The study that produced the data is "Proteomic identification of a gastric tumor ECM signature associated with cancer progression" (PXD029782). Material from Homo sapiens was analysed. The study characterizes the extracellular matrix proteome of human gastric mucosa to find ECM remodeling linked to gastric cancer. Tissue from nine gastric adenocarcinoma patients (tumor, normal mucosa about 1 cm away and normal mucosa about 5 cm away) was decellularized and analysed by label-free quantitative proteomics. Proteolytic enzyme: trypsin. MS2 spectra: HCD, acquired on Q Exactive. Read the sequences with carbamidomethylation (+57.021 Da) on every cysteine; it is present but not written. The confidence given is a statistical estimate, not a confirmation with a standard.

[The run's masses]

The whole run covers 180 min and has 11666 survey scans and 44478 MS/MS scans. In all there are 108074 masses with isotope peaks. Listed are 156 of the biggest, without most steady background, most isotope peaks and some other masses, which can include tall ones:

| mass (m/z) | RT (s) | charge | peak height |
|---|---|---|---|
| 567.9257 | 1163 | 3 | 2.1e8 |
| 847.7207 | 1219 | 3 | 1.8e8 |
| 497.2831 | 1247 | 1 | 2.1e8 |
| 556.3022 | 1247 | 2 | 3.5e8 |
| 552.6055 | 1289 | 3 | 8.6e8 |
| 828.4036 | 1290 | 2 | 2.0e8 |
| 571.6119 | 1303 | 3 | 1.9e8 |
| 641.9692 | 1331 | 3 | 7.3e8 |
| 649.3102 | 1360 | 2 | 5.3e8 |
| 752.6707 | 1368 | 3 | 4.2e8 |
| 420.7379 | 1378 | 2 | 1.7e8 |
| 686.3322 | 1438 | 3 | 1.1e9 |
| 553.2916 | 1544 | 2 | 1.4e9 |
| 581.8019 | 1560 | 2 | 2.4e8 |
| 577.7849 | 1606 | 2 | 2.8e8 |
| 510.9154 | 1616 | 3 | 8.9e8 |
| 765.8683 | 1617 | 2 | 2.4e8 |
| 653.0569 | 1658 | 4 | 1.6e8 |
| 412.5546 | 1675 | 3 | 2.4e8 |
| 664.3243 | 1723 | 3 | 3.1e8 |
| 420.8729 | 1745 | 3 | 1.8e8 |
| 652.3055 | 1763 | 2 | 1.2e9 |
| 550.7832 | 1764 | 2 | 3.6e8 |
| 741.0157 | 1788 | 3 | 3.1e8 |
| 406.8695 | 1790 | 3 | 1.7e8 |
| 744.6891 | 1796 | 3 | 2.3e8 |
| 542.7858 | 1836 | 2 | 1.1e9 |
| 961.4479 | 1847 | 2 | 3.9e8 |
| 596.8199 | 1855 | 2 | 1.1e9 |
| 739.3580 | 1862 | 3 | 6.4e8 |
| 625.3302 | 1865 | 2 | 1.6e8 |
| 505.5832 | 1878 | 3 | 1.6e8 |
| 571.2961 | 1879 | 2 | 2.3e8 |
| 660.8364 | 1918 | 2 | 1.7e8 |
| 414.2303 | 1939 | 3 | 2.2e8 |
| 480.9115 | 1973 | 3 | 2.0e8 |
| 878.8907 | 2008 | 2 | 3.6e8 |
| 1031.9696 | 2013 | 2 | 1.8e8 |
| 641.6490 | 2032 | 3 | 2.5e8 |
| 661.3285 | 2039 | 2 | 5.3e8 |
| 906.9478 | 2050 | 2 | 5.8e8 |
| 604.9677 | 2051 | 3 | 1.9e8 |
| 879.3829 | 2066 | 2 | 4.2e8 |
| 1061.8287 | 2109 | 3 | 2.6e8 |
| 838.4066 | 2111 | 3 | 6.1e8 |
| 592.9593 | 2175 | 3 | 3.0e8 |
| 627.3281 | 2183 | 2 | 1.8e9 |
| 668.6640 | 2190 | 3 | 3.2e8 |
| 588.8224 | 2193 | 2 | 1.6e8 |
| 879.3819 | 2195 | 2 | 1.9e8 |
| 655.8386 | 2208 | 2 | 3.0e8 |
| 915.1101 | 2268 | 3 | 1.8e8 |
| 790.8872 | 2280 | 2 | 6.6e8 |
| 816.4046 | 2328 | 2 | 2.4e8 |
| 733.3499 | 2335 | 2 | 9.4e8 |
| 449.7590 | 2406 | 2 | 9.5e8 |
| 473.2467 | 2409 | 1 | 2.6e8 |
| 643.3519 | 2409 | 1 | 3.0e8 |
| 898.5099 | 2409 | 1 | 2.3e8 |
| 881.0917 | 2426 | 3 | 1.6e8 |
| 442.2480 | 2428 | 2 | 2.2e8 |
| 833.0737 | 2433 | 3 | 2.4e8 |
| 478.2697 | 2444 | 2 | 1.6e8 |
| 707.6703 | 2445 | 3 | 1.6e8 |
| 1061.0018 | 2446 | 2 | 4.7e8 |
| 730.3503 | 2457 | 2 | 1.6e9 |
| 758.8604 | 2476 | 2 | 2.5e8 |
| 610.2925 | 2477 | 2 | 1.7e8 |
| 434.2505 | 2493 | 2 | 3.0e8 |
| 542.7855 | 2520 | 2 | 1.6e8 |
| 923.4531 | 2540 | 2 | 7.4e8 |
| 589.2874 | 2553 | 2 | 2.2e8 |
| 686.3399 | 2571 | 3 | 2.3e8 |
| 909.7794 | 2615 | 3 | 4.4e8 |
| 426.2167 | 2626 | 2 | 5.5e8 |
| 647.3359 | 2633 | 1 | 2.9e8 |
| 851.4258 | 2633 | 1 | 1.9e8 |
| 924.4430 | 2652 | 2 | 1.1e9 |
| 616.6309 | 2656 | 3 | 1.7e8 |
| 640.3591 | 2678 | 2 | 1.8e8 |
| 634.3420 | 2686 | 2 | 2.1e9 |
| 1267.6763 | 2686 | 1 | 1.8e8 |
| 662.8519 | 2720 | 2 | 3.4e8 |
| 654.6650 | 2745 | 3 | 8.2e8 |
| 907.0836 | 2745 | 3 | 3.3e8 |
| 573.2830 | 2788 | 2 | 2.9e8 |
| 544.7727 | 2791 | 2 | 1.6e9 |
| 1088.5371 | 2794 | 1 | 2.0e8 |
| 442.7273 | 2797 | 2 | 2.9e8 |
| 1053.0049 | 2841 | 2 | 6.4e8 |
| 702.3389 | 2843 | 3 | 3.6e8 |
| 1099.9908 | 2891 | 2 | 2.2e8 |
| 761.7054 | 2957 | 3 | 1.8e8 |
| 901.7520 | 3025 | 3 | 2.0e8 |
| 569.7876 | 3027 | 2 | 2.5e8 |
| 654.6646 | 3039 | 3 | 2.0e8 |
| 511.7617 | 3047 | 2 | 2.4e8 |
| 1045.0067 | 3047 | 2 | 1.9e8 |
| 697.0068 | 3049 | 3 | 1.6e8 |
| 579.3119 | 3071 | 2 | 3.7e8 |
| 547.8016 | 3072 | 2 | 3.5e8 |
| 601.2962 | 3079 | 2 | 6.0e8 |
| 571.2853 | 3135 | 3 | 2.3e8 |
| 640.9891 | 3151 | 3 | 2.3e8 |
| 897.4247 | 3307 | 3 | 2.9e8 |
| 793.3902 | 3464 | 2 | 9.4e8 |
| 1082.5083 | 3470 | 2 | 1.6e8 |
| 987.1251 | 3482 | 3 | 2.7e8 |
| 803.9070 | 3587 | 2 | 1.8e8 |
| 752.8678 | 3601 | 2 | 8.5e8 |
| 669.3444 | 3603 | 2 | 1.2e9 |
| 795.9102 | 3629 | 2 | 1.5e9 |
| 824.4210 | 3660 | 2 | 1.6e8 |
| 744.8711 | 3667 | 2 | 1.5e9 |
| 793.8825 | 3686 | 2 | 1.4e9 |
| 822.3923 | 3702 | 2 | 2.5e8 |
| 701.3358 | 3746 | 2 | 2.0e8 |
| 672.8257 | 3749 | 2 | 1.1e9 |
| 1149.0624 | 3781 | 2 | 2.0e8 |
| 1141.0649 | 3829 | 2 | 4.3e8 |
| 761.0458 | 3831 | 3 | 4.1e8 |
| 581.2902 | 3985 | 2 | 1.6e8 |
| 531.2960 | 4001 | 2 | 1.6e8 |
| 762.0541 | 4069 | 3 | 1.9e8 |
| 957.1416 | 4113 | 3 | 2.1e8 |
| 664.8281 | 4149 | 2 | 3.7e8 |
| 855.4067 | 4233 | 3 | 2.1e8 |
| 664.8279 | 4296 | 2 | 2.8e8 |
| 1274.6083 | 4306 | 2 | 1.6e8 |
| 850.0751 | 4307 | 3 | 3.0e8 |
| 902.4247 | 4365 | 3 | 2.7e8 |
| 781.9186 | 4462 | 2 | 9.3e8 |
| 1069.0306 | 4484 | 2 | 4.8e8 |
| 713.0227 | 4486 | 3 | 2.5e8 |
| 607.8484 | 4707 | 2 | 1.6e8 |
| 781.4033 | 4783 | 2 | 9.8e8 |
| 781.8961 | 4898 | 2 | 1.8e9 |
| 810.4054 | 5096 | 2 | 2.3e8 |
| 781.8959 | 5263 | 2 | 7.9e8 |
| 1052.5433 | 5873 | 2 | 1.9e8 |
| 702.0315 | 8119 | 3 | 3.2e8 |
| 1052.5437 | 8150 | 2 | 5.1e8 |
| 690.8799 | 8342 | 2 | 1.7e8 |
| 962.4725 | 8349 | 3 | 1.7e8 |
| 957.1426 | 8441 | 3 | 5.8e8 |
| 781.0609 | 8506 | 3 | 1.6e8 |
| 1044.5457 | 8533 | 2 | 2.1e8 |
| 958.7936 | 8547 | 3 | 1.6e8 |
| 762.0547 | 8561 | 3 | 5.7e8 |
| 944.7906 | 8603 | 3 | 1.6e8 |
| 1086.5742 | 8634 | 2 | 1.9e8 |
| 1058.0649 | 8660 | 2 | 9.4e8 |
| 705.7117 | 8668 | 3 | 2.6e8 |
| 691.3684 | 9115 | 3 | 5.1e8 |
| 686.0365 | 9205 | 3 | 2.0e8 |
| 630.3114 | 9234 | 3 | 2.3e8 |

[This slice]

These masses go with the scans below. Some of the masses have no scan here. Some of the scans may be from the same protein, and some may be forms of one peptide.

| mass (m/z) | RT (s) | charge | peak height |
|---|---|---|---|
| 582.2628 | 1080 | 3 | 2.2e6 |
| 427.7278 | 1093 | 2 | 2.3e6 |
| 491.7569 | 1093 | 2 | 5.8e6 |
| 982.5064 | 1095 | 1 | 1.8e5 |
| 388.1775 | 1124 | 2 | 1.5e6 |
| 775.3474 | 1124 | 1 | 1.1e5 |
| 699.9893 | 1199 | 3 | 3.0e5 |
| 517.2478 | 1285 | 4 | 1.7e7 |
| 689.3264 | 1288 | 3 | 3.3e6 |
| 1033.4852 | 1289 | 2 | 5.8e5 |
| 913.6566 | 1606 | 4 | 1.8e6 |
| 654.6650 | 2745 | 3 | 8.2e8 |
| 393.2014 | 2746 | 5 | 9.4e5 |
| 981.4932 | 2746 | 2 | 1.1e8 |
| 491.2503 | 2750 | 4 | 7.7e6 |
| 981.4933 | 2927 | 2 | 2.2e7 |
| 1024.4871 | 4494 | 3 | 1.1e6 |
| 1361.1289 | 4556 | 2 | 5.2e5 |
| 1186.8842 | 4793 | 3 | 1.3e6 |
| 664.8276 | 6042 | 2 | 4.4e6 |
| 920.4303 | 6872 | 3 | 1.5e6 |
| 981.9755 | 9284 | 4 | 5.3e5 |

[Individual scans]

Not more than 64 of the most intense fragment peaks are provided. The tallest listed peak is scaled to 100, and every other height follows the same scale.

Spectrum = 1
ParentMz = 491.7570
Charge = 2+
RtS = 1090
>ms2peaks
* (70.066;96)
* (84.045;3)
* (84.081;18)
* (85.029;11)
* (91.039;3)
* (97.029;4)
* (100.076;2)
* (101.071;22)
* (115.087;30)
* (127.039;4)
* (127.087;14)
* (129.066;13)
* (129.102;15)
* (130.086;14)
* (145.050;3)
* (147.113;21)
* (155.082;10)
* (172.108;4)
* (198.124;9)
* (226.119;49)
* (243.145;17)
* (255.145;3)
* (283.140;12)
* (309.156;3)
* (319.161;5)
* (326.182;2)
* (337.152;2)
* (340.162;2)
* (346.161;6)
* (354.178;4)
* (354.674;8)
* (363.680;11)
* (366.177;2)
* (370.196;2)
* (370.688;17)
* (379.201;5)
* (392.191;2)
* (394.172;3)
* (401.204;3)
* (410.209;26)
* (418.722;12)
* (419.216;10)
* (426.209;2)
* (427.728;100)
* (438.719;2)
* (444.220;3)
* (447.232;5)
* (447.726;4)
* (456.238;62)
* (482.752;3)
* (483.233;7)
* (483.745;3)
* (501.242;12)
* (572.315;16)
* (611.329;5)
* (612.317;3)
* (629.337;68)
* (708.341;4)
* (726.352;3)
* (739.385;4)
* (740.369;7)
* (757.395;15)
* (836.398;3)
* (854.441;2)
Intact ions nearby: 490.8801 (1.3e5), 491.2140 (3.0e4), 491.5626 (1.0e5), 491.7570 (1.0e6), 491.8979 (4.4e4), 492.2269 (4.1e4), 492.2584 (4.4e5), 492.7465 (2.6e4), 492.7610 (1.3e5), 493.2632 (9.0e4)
Top candidate: AGPQGPRGDK
Confidence in the match: 99%
Annotation:
70.066,immonium P
84.045,immonium Q-NH3
84.081,immonium K-NH3
101.071,a2
127.087,internal GP-CO
129.066,b2
129.102,y1-H2O
130.086,y1-NH3
147.113,y1
155.082,internal GP
198.124,a3
226.119,b3
283.140,internal GPQ
319.161,y3
326.182,a4
337.152,b4-NH3
340.162,internal GPQG
354.178,b4
370.196,y7-H2O^2
370.688,y7-NH3^2
379.201,y7^2
394.172,b5-NH3
418.722,y8-H2O^2
419.216,y8-NH3^2
426.209,internal PRGD
427.728,y8^2
447.232,y9-H2O^2
447.726,y9-NH3^2
456.238,y9^2
482.752,p-H2O^2
572.315,y5
611.329,y6-H2O
629.337,y6
739.385,y7-H2O
740.369,y7-NH3
757.395,y7
836.398,b9
854.441,y8

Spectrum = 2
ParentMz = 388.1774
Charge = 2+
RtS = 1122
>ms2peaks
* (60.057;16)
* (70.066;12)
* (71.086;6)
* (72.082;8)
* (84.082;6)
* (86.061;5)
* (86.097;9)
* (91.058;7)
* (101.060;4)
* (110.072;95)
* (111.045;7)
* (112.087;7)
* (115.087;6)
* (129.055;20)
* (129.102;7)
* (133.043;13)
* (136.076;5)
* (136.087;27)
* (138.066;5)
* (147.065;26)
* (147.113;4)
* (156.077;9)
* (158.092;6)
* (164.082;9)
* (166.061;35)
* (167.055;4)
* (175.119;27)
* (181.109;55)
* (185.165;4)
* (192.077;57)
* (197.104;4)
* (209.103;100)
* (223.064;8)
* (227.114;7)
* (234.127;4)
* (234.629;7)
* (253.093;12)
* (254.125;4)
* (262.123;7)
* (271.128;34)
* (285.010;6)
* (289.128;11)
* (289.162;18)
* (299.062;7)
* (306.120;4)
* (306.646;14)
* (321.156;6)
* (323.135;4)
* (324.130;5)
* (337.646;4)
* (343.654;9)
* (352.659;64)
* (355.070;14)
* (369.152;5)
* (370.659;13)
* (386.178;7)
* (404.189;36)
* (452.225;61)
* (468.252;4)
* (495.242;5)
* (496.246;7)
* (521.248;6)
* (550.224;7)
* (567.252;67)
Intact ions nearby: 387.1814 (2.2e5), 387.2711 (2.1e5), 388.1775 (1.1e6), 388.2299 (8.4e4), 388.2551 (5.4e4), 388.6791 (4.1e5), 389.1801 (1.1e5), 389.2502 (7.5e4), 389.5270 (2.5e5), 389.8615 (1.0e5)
Top candidate: AHDGGRY
Confidence in the match: 85%
Lower-ranked matches: other (15%)
Annotation:
110.072,immonium H
112.087,immonium R-NH3
136.076,immonium Y
181.109,a2
209.103,b2
253.093,internal HD
289.128,b6-NH3^2
306.120,b3-H2O
321.156,y2-NH3
324.130,b3
343.654,y6-H2O^2
352.659,y6^2
386.178,internal DGGR
452.225,y4
550.224,y5-NH3
567.252,y5

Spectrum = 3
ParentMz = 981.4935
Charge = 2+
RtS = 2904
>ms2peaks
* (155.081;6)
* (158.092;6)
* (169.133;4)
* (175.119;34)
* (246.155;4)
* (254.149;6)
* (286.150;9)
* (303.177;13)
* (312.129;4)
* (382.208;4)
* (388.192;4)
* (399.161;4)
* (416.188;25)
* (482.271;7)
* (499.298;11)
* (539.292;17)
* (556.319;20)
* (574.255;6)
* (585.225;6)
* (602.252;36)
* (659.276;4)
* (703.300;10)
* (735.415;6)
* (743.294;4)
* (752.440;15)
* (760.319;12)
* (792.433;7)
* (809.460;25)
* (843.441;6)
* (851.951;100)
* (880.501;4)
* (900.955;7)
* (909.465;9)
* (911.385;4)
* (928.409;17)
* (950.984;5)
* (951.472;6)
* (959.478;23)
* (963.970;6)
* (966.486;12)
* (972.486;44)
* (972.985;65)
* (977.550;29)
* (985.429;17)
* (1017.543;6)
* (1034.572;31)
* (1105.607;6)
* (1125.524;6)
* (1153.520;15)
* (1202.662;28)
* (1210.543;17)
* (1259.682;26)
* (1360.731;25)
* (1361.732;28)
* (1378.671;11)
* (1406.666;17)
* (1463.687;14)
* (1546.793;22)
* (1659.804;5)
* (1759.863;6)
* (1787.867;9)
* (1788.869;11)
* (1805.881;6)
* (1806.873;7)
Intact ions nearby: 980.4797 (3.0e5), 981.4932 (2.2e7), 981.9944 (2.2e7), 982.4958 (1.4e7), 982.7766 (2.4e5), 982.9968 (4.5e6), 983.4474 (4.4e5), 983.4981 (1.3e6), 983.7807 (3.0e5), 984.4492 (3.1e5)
Top candidate: SGDRGETGPAGPAGPVGPVGAR
Confidence in the match: 99%
Annotation:
155.081,internal GP
158.092,y1-NH3
175.119,y1
246.155,y2
254.149,internal GPV
286.150,y3-NH3
303.177,y3
388.192,a4
399.161,b4-NH3
416.188,b4
482.271,y5-NH3
499.298,y5
539.292,y6-NH3
556.319,y6
574.255,a6
585.225,b6-NH3
602.252,b6
703.300,b7
735.415,y8-NH3
743.294,b8-NH3
752.440,y8
760.319,b8
792.433,y9-NH3
809.460,y9
843.441,y19-NH3^2
851.951,y19^2
880.501,y10
900.955,y20-NH3^2
909.465,y20^2
911.385,b10-NH3
928.409,b10
972.486,p-H2O^2
972.985,p-NH3^2
977.550,y11
985.429,b11
1017.543,y12-NH3
1034.572,y12
1105.607,y13
1125.524,a13
1153.520,b13
1202.662,y14
1210.543,b14
1259.682,y15
1360.731,y16
1361.732,y16+i
1378.671,a16
1406.666,b16
1463.687,b17
1546.793,y18
1659.804,b19
1759.863,a21
1787.867,b21
1788.869,b21+i

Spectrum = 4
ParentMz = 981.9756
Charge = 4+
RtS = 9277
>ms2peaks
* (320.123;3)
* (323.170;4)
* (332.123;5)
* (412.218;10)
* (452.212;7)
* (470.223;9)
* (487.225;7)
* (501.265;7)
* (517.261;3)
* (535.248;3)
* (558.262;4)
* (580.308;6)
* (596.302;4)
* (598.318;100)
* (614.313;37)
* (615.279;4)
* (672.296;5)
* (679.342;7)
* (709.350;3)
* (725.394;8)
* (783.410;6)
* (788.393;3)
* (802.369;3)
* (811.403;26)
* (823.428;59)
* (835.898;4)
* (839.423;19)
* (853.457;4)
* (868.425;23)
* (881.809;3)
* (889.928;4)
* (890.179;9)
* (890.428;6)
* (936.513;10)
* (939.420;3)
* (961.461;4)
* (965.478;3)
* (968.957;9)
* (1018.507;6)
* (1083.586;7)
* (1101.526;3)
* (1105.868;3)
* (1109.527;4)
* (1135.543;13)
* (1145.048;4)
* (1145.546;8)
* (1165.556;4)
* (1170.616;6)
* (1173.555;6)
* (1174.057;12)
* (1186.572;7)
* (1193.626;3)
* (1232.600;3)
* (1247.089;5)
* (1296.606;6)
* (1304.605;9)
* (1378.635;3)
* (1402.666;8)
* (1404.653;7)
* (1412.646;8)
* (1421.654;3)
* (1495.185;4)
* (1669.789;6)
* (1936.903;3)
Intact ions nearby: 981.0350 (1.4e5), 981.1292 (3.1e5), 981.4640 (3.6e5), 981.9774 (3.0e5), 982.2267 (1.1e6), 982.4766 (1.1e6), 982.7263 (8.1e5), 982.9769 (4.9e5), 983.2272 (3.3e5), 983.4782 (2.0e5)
Top candidate: GRTGDAGPVGPP[+15.9949]GPP[+15.9949]GPP[+15.9949]GPP[+15.9949]GPPSAGFDFSFLPQPPQEK
Confidence in the match: 60%
Lower-ranked matches: other (40%)
Annotation:
320.123,internal GFD
323.170,internal PQP
412.218,y7^2
452.212,internal PPQE
487.225,b5
501.265,y4
535.248,internal PP[+15.9949]GPP[+15.9949]G
558.262,b6
580.308,y5-H2O
598.318,y5
615.279,b7
709.350,y6-NH3
783.410,a9
811.403,b9
823.428,y7
868.425,b10
936.513,y8
965.478,b11
968.957,b22^2
1083.586,y9
1109.527,b25^2
1135.543,b13
1145.048,b26^2
1145.546,b26^2+i
1170.616,y10
1173.555,b27^2
1174.057,b27^2+i
1232.600,b14
1247.089,b28^2
1304.605,b29^2
1402.666,b16
1412.646,b31-H2O^2
1421.654,b31^2
1495.185,b32^2
1669.789,b19
1936.903,b22

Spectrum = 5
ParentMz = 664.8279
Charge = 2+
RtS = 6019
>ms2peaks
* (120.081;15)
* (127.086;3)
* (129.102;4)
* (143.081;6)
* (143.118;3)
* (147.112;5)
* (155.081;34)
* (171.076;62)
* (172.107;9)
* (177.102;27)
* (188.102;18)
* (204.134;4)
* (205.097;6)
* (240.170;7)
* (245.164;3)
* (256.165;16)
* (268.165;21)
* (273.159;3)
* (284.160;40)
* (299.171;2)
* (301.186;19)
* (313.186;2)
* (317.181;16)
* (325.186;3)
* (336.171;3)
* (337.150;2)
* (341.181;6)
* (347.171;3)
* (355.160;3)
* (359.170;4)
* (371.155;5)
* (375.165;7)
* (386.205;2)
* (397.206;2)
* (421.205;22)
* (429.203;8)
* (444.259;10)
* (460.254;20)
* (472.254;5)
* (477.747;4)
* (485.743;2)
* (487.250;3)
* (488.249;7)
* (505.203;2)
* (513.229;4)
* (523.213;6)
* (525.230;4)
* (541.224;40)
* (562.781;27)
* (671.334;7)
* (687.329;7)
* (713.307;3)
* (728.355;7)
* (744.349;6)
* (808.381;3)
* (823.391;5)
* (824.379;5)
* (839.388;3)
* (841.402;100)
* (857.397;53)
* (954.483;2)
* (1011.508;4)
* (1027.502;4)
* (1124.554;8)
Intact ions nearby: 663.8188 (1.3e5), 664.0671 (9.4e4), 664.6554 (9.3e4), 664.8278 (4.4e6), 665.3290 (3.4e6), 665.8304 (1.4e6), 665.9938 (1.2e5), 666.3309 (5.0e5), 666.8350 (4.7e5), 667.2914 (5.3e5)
Top candidate: GFP[+15.9949]GLP[+15.9949]GPSGEPGK
Confidence in the match: 55%
Lower-ranked matches: GFP[+15.9949]GLPGPSGEP[+15.9949]GK (20%); other (25%)
Annotation (first sequence):
120.081,immonium F
127.086,internal GP-CO
129.102,y1-H2O
143.081,internal P[+15.9949]G-CO
147.112,y1
155.081,internal GP
171.076,internal P[+15.9949]G
177.102,a2
204.134,y2
205.097,b2
284.160,y3-NH3
301.186,y3
336.171,y7^2
341.181,internal GLP[+15.9949]G
347.171,a4
355.160,internal P[+15.9949]GPS
371.155,internal PSGE
375.165,b4
397.206,internal P[+15.9949]GLP[+15.9949]
421.205,y9^2
460.254,a5
477.747,y10^2
487.250,y5
488.249,b5
525.230,internal PSGEPG
541.224,internal P[+15.9949]GPSGE
562.781,y12^2
671.334,y7
728.355,y8
823.391,y9-H2O
841.402,y9
954.483,y10
1011.508,y11
1124.554,y12

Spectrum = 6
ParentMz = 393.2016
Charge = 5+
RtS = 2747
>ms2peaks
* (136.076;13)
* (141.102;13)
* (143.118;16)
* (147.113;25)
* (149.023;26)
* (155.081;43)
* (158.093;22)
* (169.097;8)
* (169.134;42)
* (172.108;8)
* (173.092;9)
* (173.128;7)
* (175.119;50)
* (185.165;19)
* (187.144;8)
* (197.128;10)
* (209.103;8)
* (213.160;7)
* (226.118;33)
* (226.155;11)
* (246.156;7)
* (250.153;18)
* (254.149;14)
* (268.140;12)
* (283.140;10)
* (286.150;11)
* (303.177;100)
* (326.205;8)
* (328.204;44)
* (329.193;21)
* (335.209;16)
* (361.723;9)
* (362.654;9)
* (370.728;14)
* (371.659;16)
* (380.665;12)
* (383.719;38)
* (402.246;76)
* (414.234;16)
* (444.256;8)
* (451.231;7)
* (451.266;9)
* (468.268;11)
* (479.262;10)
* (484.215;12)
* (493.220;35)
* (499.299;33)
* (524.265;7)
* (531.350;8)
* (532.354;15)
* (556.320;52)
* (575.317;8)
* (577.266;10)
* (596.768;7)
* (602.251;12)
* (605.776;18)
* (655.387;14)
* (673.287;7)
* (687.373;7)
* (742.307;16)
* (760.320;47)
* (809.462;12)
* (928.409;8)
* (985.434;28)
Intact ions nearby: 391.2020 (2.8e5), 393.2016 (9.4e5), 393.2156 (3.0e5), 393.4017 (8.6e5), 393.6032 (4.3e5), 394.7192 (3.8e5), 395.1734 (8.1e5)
Same neutral mass as scan 3, at another charge, but 3 min earlier. Shared peaks include that scan's b10, b11, y1, y2, y3, y5, y6 and y9.
Top candidate: SGDRGETGPAGPAGPVGPVGAR
Confidence in the match: 99%
Annotation:
141.102,internal PA-CO
155.081,internal GP
158.093,y1-NH3
169.097,internal PA
169.134,internal PV-CO
175.119,y1
197.128,internal PV
226.118,internal GPA
246.156,y2
250.153,y5^2
254.149,internal GPV
283.140,internal GPAG
286.150,y3-NH3
303.177,y3
371.659,b8-H2O^2
380.665,b8^2
402.246,y4
451.231,internal PAGPAG
479.262,internal PAGPVG
484.215,b11-H2O^2
493.220,b11^2
499.299,y5
556.320,y6
577.266,b13^2
596.768,b14-H2O^2
602.251,b6
605.776,b14^2
655.387,y7
742.307,b8-H2O
760.320,b8
809.462,y9
928.409,b10
985.434,b11

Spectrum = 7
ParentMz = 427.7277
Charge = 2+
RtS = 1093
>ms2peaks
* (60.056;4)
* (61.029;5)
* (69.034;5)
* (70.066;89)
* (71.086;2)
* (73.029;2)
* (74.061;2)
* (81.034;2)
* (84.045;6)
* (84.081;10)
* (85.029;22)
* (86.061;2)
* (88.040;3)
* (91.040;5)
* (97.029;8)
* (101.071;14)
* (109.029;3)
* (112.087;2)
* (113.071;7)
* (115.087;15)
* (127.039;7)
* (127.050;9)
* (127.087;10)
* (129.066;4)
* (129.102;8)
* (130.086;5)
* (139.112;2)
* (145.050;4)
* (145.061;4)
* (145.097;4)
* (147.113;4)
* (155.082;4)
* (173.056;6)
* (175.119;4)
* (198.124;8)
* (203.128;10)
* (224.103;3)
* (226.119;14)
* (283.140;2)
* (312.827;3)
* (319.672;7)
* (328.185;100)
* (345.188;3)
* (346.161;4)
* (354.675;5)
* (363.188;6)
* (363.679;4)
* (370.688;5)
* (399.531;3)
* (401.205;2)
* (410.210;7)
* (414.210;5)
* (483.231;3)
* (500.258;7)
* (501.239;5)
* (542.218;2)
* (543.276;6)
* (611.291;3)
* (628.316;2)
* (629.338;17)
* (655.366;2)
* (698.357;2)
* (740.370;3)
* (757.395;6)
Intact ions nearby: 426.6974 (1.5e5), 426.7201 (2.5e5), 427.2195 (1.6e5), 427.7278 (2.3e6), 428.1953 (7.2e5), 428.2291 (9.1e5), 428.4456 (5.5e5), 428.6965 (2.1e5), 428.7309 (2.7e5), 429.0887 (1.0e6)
Compared with scan 1, the neutral mass is about 128.06 Da lighter. The two peak together, so the shorter may have broken off the longer in the ion source. Shared peaks include that scan's y1, y6 and y7. Shifted by that mass: scan 1's b4 to 226.119 (b2 here).
Top candidate: PQGPRGDK
Confidence in the match: 90%
Annotation:
70.066,immonium P
84.045,immonium Q-NH3
84.081,immonium K-NH3
88.040,immonium D
101.071,immonium Q
112.087,immonium R-NH3
129.102,y1-H2O
130.086,y1-NH3
147.113,y1
198.124,a2
226.119,b2
283.140,b3
346.161,b7-NH3^2
354.675,b7^2
370.688,y7-NH3^2
629.338,y6
740.370,y7-NH3
757.395,y7

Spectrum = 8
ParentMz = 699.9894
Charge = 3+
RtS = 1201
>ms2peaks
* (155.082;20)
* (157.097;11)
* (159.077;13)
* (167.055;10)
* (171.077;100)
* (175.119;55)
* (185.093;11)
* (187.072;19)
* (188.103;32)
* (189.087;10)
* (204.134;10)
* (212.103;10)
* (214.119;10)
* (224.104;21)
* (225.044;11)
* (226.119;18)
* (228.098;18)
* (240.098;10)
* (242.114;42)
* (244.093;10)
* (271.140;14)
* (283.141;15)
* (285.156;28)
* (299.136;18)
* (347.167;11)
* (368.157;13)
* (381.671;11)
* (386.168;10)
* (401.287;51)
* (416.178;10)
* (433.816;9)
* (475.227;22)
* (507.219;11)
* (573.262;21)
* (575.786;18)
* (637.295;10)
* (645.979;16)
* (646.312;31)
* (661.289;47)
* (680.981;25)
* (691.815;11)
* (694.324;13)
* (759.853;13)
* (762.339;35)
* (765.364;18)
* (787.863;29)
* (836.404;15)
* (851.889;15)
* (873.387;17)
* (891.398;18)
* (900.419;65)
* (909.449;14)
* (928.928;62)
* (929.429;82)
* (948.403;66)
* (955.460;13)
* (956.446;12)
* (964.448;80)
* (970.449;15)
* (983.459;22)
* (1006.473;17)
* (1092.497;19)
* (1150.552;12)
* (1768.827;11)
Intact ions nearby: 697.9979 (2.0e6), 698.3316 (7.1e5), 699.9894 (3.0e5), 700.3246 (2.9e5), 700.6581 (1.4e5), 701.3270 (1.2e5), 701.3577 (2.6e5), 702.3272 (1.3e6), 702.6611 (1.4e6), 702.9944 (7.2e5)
Top candidate: not identified

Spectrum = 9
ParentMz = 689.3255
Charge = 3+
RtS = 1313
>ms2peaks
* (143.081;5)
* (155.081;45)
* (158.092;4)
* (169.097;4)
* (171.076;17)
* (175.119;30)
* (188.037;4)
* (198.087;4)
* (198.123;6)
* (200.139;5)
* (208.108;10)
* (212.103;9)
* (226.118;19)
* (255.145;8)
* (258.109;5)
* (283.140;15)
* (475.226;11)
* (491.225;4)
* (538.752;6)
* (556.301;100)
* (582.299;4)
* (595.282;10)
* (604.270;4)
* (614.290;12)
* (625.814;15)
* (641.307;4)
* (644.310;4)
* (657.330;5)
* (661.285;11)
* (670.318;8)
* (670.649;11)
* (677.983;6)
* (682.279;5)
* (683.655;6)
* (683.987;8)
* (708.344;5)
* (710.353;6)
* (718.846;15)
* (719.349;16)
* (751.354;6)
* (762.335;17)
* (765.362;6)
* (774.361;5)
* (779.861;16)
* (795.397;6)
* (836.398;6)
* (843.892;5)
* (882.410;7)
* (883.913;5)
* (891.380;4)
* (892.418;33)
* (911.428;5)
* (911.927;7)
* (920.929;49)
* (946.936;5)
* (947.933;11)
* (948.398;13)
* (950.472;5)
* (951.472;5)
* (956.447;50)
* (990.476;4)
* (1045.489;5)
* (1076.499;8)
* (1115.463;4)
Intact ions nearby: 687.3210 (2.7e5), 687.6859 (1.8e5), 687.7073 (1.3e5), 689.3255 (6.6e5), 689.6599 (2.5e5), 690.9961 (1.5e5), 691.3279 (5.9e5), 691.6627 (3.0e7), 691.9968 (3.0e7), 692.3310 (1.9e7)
Top candidate: GPAGPQGPRGDKGETGEQGDR
Confidence in the match: 99%
Annotation:
155.081,b2
158.092,y1-NH3
169.097,internal PA
175.119,y1
198.123,a3
208.108,b3-H2O
226.118,b3
255.145,a4
258.109,internal EQ
283.140,b4
475.226,y4
491.225,b6-NH3
538.752,y10^2
604.270,y5
614.290,y18^3
644.310,b8-H2O
661.285,y6
670.318,y20^3
670.649,y20^3+i
683.655,p-NH3^3
683.987,p-NH3^3+i
751.354,y14^2
762.335,y7
779.861,y15^2
843.892,y16^2
883.913,y17-NH3^2
891.380,y8
892.418,y17^2
911.927,y18-H2O^2
920.929,y18^2
947.933,y19-NH3^2
948.398,y9
956.447,y19^2
990.476,b11
1076.499,y10

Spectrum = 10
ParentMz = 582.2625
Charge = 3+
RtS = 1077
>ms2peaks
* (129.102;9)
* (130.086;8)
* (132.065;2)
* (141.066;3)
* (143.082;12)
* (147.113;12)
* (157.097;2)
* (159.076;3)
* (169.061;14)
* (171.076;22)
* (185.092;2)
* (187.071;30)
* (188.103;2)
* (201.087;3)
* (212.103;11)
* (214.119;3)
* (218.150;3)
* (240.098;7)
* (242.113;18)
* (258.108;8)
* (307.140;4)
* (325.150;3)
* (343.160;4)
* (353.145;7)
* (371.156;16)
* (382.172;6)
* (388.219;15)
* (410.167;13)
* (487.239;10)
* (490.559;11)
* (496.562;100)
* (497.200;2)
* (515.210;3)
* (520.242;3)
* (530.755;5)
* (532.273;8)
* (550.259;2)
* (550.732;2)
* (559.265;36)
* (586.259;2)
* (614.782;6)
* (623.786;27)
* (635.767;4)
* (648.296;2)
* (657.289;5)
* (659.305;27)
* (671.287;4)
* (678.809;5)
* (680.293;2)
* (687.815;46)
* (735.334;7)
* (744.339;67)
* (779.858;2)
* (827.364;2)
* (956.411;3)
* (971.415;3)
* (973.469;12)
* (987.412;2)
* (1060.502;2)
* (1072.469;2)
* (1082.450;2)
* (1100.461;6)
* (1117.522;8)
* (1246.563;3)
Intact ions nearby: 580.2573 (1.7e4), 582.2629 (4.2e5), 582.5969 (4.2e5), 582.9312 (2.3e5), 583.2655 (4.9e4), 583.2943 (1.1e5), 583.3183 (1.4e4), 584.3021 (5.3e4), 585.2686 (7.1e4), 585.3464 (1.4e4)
Top candidate: EGAP[+15.9949]GAEGSP[+15.9949]GRDGSP[+15.9949]GAK
Confidence in the match: 75%
Lower-ranked matches: other (25%)
Annotation:
129.102,y1-H2O
130.086,y1-NH3
143.082,internal P[+15.9949]G-CO
147.113,y1
157.097,internal AP[+15.9949]-CO
159.076,a2
169.061,b2-H2O
171.076,internal P[+15.9949]G
185.092,internal AP[+15.9949]
187.071,b2
201.087,internal AE
218.150,y2
240.098,b3-H2O
242.113,internal GAP[+15.9949]
258.108,b3
343.160,a4
353.145,b4-H2O
371.156,b4
388.219,y4
410.167,b5-H2O
487.239,y10^2
496.562,y16^3
515.210,internal P[+15.9949]GAEGS
520.242,y17^3
530.755,y11^2
532.273,y6
550.259,y12-H2O^2
559.265,y12^2
586.259,internal P[+15.9949]GRDGS
614.782,y13-H2O^2
623.786,y13^2
635.767,b14^2
659.305,y14^2
678.809,y15-H2O^2
687.815,y15^2
735.334,y16-H2O^2
744.339,y16^2
779.858,y17^2
973.469,y10
1060.502,y11
1117.522,y12
1246.563,y13

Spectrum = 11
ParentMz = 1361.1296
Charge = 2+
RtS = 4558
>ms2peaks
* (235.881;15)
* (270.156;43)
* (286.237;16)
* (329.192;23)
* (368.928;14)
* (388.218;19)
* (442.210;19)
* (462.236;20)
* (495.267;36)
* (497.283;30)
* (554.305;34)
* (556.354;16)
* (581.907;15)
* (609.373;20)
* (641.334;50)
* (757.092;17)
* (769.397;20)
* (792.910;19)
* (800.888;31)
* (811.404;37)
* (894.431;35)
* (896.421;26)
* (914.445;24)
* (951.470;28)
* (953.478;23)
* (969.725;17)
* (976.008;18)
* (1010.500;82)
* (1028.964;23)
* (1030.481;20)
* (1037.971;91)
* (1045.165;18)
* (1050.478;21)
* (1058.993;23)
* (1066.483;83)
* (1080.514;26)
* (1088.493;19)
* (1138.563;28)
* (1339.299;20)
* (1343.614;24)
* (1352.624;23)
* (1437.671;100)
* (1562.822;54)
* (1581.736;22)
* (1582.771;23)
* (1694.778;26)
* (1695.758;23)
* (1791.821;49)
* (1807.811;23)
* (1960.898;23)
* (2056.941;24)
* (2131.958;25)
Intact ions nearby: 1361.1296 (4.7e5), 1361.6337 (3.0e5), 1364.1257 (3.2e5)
Top candidate: GFSGLQGPP[+15.9949]GP[+15.9949]P[+15.9949]GSP[+15.9949]GEQGPSGASGPAGPR
Confidence in the match: 40%
Lower-ranked matches: GFSGLQGP[+15.9949]P[+15.9949]GPP[+15.9949]GSP[+15.9949]GEQGPSGASGPAGPR (35%); other (25%)
Annotation (first sequence):
329.192,y3
462.236,b5
497.283,y5
554.305,y6
641.334,y7
769.397,y9
896.421,b10-H2O
914.445,b10
953.478,y11
1010.500,y12
1028.964,y23-H2O^2
1037.971,y23^2
1066.483,y24^2
1138.563,y13
1352.624,p-NH3^2
1437.671,y16
1581.736,y18
1694.778,y19
1807.811,y20
2056.941,y23-H2O
2131.958,y24

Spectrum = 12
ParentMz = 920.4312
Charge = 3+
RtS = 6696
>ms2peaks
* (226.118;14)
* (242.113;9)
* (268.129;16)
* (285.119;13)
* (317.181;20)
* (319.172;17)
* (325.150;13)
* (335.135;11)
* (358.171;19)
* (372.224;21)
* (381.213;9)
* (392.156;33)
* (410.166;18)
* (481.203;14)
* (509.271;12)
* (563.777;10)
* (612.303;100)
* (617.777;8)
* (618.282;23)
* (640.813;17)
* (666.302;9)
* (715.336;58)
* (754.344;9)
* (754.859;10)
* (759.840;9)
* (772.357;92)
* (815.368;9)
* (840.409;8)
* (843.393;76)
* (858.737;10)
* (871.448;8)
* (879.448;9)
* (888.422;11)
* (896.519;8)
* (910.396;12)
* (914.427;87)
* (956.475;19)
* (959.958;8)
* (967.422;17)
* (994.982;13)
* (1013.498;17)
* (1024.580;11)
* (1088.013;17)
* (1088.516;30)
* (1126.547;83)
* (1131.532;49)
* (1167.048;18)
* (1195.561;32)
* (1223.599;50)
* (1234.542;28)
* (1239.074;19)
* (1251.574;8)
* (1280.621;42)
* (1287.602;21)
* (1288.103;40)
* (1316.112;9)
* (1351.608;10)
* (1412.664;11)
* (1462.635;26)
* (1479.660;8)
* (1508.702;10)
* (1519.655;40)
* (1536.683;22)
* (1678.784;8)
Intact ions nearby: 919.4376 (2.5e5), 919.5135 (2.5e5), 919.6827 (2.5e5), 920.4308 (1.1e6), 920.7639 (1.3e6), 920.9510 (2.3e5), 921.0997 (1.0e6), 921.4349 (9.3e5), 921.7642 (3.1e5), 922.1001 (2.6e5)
Top candidate: QGPSGASGERGPP[+15.9949]GPMGPP[+15.9949]GLAGPP[+15.9949]GESGR
Confidence in the match: 70%
Lower-ranked matches: other (30%)
Annotation:
226.118,internal AGP
242.113,internal GPS
268.129,internal GPP[+15.9949]
319.172,y3
325.150,internal GPP[+15.9949]G
358.171,y7^2
381.213,internal PP[+15.9949]GL
410.166,b5-NH3
481.203,b6-NH3
509.271,internal PP[+15.9949]GLAG
563.777,y12^2
612.303,y13^2
617.777,b14-NH3^2
618.282,y6
640.813,y14^2
666.302,b15-NH3^2
715.336,y7
754.344,y8-H2O
754.859,y16^2
759.840,b17-H2O^2
772.357,y8
843.393,y9
858.737,y28^3
888.422,y19^2
910.396,b10-NH3
914.427,p-H2O^3
956.475,y10
967.422,b11-NH3
994.982,y21^2
1013.498,y11
1088.013,y23^2
1088.516,y23^2+i
1126.547,y12
1131.532,y24^2
1167.048,y25^2
1195.561,y26^2
1223.599,y13
1234.542,b14-NH3
1239.074,y27^2
1251.574,b14
1280.621,y14
1287.602,y28^2
1288.103,y28^2+i
1316.112,y29^2
1462.635,b16-NH3
1479.660,b16
1508.702,y16
1519.655,b17-NH3
1536.683,b17
1678.784,y18

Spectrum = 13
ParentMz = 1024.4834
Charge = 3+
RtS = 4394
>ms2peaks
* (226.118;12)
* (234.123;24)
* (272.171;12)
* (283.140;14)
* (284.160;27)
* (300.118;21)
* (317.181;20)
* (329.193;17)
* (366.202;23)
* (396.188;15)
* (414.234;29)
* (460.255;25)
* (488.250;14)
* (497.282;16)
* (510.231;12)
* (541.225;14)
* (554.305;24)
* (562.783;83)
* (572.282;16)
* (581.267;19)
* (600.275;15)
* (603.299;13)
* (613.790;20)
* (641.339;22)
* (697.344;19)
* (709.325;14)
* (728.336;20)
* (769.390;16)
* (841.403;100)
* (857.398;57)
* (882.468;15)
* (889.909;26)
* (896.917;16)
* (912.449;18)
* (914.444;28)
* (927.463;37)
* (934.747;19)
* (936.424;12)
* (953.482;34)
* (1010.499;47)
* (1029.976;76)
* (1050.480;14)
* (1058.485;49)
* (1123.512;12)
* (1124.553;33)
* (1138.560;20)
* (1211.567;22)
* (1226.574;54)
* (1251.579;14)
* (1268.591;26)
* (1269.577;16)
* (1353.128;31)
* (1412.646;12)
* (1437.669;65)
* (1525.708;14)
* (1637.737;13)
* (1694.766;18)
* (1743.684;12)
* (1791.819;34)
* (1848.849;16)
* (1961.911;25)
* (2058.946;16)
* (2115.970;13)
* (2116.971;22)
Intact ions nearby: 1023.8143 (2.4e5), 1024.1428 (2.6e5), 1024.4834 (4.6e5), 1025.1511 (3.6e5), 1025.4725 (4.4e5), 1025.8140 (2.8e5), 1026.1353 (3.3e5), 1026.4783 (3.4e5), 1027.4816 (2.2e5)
Top candidate: no reliable match

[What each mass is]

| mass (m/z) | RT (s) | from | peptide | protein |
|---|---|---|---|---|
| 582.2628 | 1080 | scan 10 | EGAP[+15.9949]GAEGSP[+15.9949]GRDGSP[+15.9949]GAK (uncertain) | COL1A1, if the peptide is right |
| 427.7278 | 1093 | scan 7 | PQGPRGDK | COL1A1 (or a close relative) |
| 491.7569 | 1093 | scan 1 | AGPQGPRGDK | COL1A1 |
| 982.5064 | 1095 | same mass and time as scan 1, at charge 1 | AGPQGPRGDK | COL1A1 |
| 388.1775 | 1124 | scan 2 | AHDGGRY | COL1A1 |
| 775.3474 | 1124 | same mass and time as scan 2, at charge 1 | AHDGGRY | COL1A1 |
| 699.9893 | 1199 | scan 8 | unassigned | - |
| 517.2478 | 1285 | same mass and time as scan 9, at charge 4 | GPAGPQGPRGDKGETGEQGDR | COL1A1 |
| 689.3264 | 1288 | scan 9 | GPAGPQGPRGDKGETGEQGDR | COL1A1 |
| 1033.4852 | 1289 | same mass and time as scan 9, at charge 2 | GPAGPQGPRGDKGETGEQGDR | COL1A1 |
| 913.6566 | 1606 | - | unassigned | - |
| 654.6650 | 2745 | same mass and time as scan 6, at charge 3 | SGDRGETGPAGPAGPVGPVGAR | COL1A1 |
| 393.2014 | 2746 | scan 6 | SGDRGETGPAGPAGPVGPVGAR | COL1A1 |
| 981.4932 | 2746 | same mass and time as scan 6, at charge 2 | SGDRGETGPAGPAGPVGPVGAR | COL1A1 |
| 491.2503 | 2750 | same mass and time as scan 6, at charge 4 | SGDRGETGPAGPAGPVGPVGAR | COL1A1 |
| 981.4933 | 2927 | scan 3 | SGDRGETGPAGPAGPVGPVGAR | COL1A1 |
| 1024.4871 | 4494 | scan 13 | unassigned | - |
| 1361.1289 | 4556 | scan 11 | GFSGLQGPP[+15.9949]GP[+15.9949]P[+15.9949]GSP[+15.9949]GEQGPSGASGPAGPR (only a guess) | COL1A1, if the peptide is right |
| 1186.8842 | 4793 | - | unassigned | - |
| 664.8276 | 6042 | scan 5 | GFP[+15.9949]GLP[+15.9949]GPSGEPGK (uncertain) | COL1A1 (or a close relative), if the peptide is right |
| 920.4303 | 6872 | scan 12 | QGPSGASGERGPP[+15.9949]GPMGPP[+15.9949]GLAGPP[+15.9949]GESGR (uncertain) | COL1A1, if the peptide is right |
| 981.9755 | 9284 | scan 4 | GRTGDAGPVGPP[+15.9949]GPP[+15.9949]GPP[+15.9949]GPP[+15.9949]GPPSAGFDFSFLPQPPQEK (uncertain) | COL1A1, if the peptide is right |

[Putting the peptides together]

- Scans 1, 2, 3, 6, 7 and 9: 5 peptides of Collagen alpha-1(I) chain (COL1A1, P02452). These scans cover residues 1063-1105 and 1209-1215 of its 1464 residues. 1 of the peptides could also come from a close relative. Scans 4, 5, 10, 11 and 12 may belong here too.